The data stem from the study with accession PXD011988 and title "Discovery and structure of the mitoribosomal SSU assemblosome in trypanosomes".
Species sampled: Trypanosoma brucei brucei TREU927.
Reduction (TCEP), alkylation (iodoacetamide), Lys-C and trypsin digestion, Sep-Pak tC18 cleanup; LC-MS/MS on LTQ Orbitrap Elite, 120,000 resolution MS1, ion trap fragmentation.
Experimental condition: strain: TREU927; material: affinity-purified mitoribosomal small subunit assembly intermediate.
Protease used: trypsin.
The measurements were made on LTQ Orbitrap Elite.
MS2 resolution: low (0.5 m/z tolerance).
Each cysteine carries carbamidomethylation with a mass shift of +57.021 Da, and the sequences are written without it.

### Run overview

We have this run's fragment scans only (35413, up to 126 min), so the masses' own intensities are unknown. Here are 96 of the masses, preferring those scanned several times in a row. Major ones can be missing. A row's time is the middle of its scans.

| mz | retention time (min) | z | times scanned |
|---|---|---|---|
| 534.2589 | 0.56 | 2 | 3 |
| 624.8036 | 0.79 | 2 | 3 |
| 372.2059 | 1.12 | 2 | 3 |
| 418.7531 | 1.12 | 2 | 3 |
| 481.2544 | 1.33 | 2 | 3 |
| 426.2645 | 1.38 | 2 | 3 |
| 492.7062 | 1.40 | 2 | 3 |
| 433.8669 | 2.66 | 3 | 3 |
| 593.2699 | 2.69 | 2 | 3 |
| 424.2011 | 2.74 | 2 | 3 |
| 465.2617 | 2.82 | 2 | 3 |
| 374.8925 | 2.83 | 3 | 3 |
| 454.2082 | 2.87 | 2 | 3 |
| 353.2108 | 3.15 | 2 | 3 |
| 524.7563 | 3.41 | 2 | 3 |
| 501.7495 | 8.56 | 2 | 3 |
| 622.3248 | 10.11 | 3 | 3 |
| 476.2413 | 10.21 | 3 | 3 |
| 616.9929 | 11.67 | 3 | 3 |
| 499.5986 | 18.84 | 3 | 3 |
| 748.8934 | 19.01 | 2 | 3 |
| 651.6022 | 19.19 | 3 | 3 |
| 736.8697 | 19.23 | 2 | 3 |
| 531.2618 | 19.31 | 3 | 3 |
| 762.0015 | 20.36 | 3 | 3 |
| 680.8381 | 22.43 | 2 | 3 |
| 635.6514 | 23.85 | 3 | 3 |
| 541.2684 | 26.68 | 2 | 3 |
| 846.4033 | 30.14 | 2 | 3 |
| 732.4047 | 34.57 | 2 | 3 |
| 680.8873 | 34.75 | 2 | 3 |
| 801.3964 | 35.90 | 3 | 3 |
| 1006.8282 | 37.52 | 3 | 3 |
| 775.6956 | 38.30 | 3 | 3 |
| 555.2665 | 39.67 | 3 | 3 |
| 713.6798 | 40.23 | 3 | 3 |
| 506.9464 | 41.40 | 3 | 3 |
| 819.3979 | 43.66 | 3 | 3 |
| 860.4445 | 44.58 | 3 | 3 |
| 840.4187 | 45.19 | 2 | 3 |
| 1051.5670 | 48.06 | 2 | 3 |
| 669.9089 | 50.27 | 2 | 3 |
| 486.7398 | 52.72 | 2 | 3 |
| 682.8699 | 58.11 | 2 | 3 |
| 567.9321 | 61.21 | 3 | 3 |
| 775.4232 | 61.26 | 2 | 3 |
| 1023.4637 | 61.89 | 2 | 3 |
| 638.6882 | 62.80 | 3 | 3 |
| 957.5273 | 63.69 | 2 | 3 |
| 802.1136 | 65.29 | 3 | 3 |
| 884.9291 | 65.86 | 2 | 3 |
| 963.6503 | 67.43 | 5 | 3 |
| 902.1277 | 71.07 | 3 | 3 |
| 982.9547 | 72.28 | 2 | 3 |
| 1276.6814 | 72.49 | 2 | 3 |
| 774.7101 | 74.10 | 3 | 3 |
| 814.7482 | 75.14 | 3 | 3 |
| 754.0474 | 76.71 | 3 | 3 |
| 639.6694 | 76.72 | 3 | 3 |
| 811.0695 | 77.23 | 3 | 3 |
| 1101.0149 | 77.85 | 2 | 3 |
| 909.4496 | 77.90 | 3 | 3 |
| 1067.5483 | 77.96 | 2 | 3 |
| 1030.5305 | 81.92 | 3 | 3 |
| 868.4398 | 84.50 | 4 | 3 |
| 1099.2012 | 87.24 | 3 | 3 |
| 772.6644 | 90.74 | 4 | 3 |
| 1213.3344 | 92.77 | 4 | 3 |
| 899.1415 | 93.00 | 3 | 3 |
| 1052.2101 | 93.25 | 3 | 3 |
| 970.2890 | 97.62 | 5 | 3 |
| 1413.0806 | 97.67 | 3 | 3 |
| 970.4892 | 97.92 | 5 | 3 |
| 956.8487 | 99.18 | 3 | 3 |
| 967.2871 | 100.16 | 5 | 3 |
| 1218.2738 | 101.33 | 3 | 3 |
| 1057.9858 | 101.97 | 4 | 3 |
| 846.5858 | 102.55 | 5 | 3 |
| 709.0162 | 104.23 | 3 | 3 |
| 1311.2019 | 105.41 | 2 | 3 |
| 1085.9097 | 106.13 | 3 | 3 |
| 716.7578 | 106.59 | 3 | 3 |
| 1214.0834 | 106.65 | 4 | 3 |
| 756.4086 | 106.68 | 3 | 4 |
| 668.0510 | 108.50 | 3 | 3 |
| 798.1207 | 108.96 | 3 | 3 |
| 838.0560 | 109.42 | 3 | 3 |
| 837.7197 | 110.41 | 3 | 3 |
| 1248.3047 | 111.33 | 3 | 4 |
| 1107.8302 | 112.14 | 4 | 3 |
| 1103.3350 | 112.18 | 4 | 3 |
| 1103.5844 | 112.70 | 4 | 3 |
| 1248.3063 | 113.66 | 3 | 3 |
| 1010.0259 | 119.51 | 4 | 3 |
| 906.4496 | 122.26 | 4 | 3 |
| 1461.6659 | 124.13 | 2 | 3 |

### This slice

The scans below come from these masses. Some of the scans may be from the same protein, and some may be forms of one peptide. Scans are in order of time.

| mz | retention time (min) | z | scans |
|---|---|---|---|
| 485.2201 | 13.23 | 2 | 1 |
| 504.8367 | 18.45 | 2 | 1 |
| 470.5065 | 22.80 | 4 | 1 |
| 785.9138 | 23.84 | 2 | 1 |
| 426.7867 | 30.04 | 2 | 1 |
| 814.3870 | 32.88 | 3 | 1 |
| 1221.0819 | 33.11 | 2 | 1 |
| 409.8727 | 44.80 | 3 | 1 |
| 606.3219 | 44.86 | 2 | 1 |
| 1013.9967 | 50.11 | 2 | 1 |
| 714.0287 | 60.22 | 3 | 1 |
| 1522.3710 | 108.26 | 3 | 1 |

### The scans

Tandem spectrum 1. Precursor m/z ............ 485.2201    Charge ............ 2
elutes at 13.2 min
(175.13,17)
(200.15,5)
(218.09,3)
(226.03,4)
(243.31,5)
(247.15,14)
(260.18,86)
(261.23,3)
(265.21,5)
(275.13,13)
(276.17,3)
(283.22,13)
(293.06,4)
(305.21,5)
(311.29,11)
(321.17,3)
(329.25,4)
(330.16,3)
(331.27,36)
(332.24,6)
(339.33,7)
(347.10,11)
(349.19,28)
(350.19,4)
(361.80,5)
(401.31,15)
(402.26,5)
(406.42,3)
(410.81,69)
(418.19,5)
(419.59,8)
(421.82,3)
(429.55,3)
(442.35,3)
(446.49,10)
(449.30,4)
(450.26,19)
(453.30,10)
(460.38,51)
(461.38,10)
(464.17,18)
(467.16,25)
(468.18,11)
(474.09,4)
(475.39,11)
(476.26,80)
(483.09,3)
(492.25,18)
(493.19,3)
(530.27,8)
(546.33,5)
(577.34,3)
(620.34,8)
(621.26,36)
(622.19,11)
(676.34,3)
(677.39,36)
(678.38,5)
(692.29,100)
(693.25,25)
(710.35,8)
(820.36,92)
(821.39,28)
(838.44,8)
First choice: EYGCEAKL [confident]
Protein: RESC1/2 CYTH-like domain-containing protein (Tb07.22O10.680, Q57XL7)
Labelled peaks: 243.31 y2-NH3, 260.18 y2, 265.21 a2, 275.13 b2-H2O, 293.06 b2, 331.27 y3, 339.33 y6 2+, 442.35 y4-H2O, 460.38 y4, 461.38 y4 iso1, 476.26 p-H2O 2+, 492.25 b4-H2O, 493.19 b4-H2O iso1, 620.34 y5, 621.26 b5-H2O, 622.19 b5-H2O iso1, 677.39 y6, 678.38 y6 iso1, 692.29 b6-H2O, 693.25 b6-H2O iso1, 710.35 b6, 820.36 b7-H2O, 838.44 b7

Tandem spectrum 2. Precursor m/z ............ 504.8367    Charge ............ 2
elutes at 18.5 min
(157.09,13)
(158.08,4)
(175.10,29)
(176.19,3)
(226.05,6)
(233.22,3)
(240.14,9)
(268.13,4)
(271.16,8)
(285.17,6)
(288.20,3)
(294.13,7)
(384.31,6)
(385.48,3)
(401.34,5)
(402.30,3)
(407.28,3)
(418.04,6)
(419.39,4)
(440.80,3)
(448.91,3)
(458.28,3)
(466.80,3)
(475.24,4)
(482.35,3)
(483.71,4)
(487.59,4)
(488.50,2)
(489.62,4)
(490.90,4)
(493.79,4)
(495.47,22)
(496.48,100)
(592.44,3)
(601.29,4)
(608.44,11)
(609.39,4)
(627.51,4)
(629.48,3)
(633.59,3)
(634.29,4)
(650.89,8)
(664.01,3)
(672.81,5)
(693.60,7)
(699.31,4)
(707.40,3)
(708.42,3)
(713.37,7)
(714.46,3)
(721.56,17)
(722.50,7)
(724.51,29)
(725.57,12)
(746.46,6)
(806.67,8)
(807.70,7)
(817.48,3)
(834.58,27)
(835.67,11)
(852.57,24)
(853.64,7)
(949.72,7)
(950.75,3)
First choice: RQPLIILR [confident]
Protein: RESC1/2 CYTH-like domain-containing protein (Tb07.22O10.680, Q57XL7)
Labelled peaks: 157.09 y1-H2O, 175.10 y1, 268.13 b2-NH3, 271.16 y2-NH3, 285.17 b2, 288.20 y2, 384.31 y3-NH3, 401.34 y3, 608.44 b5, 609.39 b5 iso1, 627.51 y5, 721.56 b6, 722.50 b6 iso1, 724.51 y6, 725.57 y6 iso1, 817.48 b7-NH3, 834.58 b7, 835.67 b7 iso1, 852.57 y7, 853.64 y7 iso1

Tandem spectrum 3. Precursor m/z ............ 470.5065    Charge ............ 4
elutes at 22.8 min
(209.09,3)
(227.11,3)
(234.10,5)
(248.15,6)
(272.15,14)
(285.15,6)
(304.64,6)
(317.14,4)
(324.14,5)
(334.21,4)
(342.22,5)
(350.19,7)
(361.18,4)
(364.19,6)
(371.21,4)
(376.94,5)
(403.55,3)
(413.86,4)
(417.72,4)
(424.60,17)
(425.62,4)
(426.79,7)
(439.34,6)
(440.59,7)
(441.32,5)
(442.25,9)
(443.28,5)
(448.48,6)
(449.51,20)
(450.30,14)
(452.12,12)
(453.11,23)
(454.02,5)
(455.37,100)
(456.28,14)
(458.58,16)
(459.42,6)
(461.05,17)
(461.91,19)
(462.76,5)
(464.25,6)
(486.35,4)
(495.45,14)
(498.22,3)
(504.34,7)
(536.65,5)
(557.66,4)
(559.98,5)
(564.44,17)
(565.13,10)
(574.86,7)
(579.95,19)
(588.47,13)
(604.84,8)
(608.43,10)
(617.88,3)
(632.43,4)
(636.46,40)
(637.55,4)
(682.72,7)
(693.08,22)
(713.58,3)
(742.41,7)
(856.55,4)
First choice: RQPLIILRDEEEDPR [confident]
Protein: RESC1/2 CYTH-like domain-containing protein (Tb07.22O10.680, Q57XL7)
Labelled peaks: 272.15 y2, 285.15 b2, 424.60 y10 3+, 455.37 b11 3+, 495.45 b4, 579.95 y9 2+, 608.43 b5, 636.46 y10 2+, 693.08 y11 2+

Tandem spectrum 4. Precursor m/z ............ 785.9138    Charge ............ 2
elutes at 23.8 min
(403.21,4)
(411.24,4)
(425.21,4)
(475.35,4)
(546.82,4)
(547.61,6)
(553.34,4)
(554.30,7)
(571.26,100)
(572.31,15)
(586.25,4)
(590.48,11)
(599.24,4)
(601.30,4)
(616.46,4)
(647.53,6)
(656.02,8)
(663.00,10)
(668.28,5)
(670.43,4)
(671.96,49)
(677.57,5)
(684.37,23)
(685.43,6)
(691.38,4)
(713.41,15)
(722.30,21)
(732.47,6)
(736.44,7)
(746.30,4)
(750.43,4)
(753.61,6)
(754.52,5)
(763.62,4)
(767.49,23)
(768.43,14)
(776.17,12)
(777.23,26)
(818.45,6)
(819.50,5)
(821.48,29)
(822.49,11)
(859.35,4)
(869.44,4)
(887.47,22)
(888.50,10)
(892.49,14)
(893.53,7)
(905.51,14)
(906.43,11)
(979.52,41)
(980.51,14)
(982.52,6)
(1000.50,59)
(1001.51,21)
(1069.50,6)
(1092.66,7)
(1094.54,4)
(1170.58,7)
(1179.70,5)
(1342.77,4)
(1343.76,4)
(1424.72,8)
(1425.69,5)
First choice: VEYSLSAHIPANAAK [confident]
Protein: RESC1/2 CYTH-like domain-containing protein (Tb07.22O10.680, Q57XL7)
Labelled peaks: 403.21 y4, 411.24 y8 2+, 546.82 y11 2+, 553.34 y6-H2O, 554.30 y6-NH3, 571.26 y6, 572.31 y6 iso1, 590.48 y12 2+, 663.00 y13-H2O 2+, 671.96 y13 2+, 684.37 y7, 685.43 y7 iso1, 732.47 b7-H2O, 736.44 y14 2+, 750.43 b7, 777.23 p-H2O 2+, 821.48 y8, 822.49 y8 iso1, 869.44 b8-H2O, 887.47 b8, 888.50 b8 iso1, 892.49 y9, 893.53 y9 iso1, 979.52 y10, 980.51 y10 iso1, 982.52 b9-H2O, 1000.50 b9, 1001.51 b9 iso1, 1092.66 y11, 1179.70 y12, 1342.77 y13, 1343.76 y13 iso1, 1424.72 b14, 1425.69 b14 iso1

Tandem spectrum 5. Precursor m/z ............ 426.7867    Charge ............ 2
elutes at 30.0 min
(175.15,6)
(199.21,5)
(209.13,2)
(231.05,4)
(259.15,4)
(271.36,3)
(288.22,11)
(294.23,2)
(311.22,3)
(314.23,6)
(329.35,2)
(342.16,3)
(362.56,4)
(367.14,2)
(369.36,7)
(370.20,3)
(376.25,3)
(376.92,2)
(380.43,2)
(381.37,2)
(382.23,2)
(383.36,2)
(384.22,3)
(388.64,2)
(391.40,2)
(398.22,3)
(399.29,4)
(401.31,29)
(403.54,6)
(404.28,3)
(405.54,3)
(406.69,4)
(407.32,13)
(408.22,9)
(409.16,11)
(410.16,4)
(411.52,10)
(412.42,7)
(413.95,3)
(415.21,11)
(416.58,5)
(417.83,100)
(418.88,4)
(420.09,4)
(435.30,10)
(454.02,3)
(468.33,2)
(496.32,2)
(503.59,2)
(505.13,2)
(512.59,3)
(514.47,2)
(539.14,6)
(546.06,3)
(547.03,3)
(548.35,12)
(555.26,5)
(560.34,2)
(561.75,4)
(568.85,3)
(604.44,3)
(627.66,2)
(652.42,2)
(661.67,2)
Relative to scan 2, this peptide measures about 156.10 Da lighter. Shared peaks include that scan's y1, y2 and y3.
First choice: QPLIILR [fairly confident]
Protein: RESC1/2 CYTH-like domain-containing protein (Tb07.22O10.680, Q57XL7)
Labelled peaks: 175.15 y1, 288.22 y2, 311.22 a3, 401.31 y3, 417.83 p-H2O 2+, 435.30 b4-NH3, 548.35 b5-NH3

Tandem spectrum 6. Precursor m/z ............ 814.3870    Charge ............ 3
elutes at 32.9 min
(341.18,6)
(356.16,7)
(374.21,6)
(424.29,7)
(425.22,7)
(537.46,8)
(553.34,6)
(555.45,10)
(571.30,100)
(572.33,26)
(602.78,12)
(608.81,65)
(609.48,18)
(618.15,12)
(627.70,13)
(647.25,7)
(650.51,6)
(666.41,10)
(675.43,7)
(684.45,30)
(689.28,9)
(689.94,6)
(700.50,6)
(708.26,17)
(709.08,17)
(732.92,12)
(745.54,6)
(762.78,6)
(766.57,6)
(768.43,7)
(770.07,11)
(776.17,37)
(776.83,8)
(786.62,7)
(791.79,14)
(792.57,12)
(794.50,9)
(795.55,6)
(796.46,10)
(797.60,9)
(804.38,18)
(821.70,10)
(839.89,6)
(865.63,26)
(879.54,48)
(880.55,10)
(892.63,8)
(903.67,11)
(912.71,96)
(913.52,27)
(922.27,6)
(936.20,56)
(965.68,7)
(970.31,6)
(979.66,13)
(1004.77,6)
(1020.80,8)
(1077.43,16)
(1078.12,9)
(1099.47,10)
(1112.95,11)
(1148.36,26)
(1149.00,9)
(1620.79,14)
Compared with scan 4, this peptide measures about 870.33 Da heavier. The peaks in common include scan 4's y6, y7, y8, y9 and y10. Shifted by that mass: that scan's b7 to 1620.79 (b14 here).
First choice: DEEEDPRVEYSLSAHIPANAAK [confident]
Protein: RESC1/2 CYTH-like domain-containing protein (Tb07.22O10.680, Q57XL7)
Labelled peaks: 356.16 b3-H2O, 374.21 b3, 553.34 y6-H2O, 571.30 y6, 572.33 y6 iso1, 608.81 y17 3+, 618.15 b5, 647.25 y18 3+, 666.41 y7-H2O or b11-H2O 2+, 675.43 b11 2+, 684.45 y7, 766.57 b13-H2O 2+, 776.17 y21 3+, 804.38 y8-NH3, 821.70 y8, 879.54 b15 2+, 892.63 y9, 903.67 y17-H2O 2+, 912.71 y17 2+, 936.20 b16 2+, 979.66 y10, 1077.43 b19 2+, 1099.47 b9, 1112.95 b20 2+, 1148.36 b21 2+, 1620.79 b14

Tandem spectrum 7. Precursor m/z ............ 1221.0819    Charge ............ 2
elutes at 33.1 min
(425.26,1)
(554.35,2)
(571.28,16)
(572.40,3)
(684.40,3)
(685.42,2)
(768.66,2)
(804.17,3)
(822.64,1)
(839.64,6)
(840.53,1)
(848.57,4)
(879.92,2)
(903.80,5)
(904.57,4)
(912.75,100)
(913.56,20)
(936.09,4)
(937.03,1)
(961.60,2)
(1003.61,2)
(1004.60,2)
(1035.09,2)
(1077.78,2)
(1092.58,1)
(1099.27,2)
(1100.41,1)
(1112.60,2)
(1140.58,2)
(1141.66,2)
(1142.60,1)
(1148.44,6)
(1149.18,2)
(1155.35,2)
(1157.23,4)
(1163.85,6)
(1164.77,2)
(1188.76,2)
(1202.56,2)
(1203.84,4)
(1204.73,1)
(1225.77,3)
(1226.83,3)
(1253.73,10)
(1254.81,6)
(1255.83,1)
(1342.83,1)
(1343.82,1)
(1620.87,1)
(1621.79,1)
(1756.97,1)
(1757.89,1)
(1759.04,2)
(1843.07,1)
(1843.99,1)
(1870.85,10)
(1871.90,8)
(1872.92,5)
Same neutral mass as scan 6, in a different charge state and at about the same time. The peaks in common include that scan's b16 2+, y6, y7 and y17 2+.
First choice: DEEEDPRVEYSLSAHIPANAAK [fairly confident]
Protein: RESC1/2 CYTH-like domain-containing protein (Tb07.22O10.680, Q57XL7)
Labelled peaks: 571.28 y6, 572.40 y6 iso1, 684.40 y7, 685.42 y7 iso1, 912.75 y17 2+, 936.09 b16 2+, 1163.85 y21 2+, 1870.85 b16, 1871.90 b16 iso1

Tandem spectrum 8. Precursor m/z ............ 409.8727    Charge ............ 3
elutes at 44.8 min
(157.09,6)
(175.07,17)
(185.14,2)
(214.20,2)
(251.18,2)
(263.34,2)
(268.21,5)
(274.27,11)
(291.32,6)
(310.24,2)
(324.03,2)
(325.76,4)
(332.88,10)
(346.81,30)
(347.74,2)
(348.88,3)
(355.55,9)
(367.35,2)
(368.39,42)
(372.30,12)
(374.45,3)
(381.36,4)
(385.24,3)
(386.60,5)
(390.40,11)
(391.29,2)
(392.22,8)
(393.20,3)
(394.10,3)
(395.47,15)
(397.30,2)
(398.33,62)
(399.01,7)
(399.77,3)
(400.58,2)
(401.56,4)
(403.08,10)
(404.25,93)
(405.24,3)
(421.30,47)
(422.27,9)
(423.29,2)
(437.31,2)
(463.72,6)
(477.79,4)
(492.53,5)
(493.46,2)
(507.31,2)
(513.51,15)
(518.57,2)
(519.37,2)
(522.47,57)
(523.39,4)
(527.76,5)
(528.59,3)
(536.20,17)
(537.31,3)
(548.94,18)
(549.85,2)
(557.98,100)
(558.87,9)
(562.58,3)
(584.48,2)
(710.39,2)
First choice: no peptide assigned

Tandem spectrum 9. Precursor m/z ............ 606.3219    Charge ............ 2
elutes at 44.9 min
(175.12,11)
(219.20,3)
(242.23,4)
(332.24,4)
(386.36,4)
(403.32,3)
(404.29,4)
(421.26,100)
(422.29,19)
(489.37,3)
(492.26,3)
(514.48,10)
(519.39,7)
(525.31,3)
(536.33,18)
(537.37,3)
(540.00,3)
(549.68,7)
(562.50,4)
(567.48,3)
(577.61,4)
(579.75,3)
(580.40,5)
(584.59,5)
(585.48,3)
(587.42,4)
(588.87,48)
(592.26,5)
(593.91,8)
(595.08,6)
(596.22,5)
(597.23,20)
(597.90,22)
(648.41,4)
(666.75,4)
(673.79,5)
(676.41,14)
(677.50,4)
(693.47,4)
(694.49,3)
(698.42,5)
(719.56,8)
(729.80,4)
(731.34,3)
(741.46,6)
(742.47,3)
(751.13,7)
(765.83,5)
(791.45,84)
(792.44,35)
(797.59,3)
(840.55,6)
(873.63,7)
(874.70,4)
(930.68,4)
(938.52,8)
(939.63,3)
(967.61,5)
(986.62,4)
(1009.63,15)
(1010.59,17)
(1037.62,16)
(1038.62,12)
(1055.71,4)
First choice: LAGLVAEDFVR with a sodium ion in place of a proton (+21.982 Da) (unlocalised) [fairly confident]
Protein: RESC1/2 CYTH-like domain-containing protein (Tb07.22O10.680, Q57XL7)
Labelled peaks: 175.12 y1, 242.23 b3, 403.32 y3-H2O, 404.29 y3-NH3, 421.26 y3, 422.29 y3 iso1, 514.48 y9 2+, 525.31 b6, 536.33 y4, 537.37 y4 iso1, 597.23 p-H2O 2+, 648.41 a7, 676.41 b7, 677.50 b7 iso1, 741.46 y6-NH3, 742.47 y6-NH3 iso1, 791.45 b8, 792.44 b8 iso1, 938.52 b9, 939.63 b9 iso1, 1009.63 y9-H2O or a10, 1010.59 y9-NH3, 1037.62 b10, 1038.62 b10 iso1

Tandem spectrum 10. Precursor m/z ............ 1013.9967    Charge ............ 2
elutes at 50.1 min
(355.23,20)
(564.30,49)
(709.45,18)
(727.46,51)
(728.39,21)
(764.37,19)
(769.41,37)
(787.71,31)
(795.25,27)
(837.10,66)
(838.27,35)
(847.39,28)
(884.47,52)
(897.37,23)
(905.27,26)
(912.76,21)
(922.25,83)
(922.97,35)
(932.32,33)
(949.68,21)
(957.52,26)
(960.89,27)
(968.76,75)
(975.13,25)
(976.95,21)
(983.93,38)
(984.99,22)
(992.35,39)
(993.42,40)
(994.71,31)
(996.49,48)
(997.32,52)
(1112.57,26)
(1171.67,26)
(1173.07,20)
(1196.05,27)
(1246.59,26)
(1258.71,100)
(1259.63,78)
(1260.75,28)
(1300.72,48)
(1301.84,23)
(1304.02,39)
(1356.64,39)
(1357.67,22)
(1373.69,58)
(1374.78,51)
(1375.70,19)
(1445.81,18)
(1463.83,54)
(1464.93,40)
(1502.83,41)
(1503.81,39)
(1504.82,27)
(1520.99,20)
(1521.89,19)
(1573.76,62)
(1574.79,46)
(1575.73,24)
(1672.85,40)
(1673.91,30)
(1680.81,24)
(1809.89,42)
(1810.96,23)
First choice: LAGLVAEDFVREYGCEAK [confident]
Protein: RESC1/2 CYTH-like domain-containing protein (Tb07.22O10.680, Q57XL7)
Labelled peaks: 355.23 b4, 564.30 y5, 709.45 y6-H2O, 727.46 y6, 728.39 y6 iso1, 769.41 b8, 787.71 y13 2+, 837.10 y14 2+, 922.25 y16 2+, 957.52 y17 2+, 1171.67 b11, 1258.71 y10, 1259.63 y10 iso1, 1300.72 b12, 1301.84 b12 iso1, 1373.69 y11, 1374.78 y11 iso1, 1445.81 b13-H2O, 1463.83 b13, 1464.93 b13 iso1, 1502.83 y12 or b14-H2O, 1520.99 b14, 1521.89 b14 iso1, 1573.76 y13, 1574.79 y13 iso1, 1672.85 y14, 1673.91 y14 iso1, 1680.81 b15, 1809.89 b16, 1810.96 b16 iso1

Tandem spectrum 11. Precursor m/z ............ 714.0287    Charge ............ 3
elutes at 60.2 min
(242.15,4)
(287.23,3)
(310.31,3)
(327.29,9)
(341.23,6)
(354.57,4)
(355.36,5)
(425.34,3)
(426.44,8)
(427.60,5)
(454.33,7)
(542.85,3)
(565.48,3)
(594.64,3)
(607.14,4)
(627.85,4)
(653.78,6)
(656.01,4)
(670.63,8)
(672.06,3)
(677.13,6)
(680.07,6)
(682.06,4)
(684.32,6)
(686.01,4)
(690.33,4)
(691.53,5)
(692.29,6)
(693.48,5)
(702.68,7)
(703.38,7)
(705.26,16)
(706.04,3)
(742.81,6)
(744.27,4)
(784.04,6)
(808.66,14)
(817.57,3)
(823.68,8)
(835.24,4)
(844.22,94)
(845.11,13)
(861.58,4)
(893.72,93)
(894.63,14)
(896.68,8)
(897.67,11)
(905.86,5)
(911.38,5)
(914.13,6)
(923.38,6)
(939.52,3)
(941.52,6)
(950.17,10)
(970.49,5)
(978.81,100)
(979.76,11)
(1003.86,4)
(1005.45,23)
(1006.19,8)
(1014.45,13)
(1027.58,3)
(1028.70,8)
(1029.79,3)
Relative to scan 10, the neutral mass is about 113.09 Da heavier. Shared peaks include scan 10's b4. Moved by the same mass, divided by the ion's charge: that scan's y13 2+ to 844.22 (y14 2+ here), y14 2+ to 893.72 (y15 2+ here), y16 2+ to 978.81 (y17 2+ here), y17 2+ to 1014.45 (y18 2+ here).
First choice: LAGLVAEDFVREYGCEAKL [confident]
Protein: RESC1/2 CYTH-like domain-containing protein (Tb07.22O10.680, Q57XL7)
Labelled peaks: 327.29 a4, 355.36 b4, 426.44 a5, 454.33 b5, 670.63 b18 3+ or y18-H2O 3+, 808.66 y13 2+, 844.22 y14 2+, 893.72 y15 2+, 950.17 y16 2+, 978.81 y17 2+, 1014.45 y18 2+

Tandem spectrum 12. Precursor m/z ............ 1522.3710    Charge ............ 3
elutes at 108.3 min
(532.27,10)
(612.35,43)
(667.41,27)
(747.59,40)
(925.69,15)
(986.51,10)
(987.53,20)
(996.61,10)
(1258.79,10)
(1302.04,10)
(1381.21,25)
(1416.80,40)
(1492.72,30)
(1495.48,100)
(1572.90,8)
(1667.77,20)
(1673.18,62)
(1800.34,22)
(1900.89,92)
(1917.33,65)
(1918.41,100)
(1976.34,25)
First choice: unknown

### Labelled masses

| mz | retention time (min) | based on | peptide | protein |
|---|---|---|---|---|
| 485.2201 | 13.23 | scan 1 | EYGCEAKL | Tb07.22O10.680 |
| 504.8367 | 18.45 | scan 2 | RQPLIILR | Tb07.22O10.680 |
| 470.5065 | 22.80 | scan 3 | RQPLIILRDEEEDPR | Tb07.22O10.680 |
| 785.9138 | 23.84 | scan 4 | VEYSLSAHIPANAAK | Tb07.22O10.680 |
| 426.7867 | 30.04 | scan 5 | QPLIILR | Tb07.22O10.680 |
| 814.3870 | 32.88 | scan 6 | DEEEDPRVEYSLSAHIPANAAK | Tb07.22O10.680 |
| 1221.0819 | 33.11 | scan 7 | DEEEDPRVEYSLSAHIPANAAK | Tb07.22O10.680 |
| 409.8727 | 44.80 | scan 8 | not assigned | - |
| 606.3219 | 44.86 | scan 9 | LAGLVAEDFVR with a sodium ion in place of a proton (+21.982 Da); the site is not settled | Tb07.22O10.680 |
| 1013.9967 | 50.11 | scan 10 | LAGLVAEDFVREYGCEAK | Tb07.22O10.680 |
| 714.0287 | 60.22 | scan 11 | LAGLVAEDFVREYGCEAKL | Tb07.22O10.680 |
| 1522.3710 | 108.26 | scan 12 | not assigned | - |

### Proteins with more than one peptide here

- Scans 1, 2, 3, 4, 5, 6, 7, 9, 10 and 11: 9 peptides of RESC1/2 CYTH-like domain-containing protein (Tb07.22O10.680, Q57XL7). These scans cover residues 408-437 and 455-473 of its 473 residues.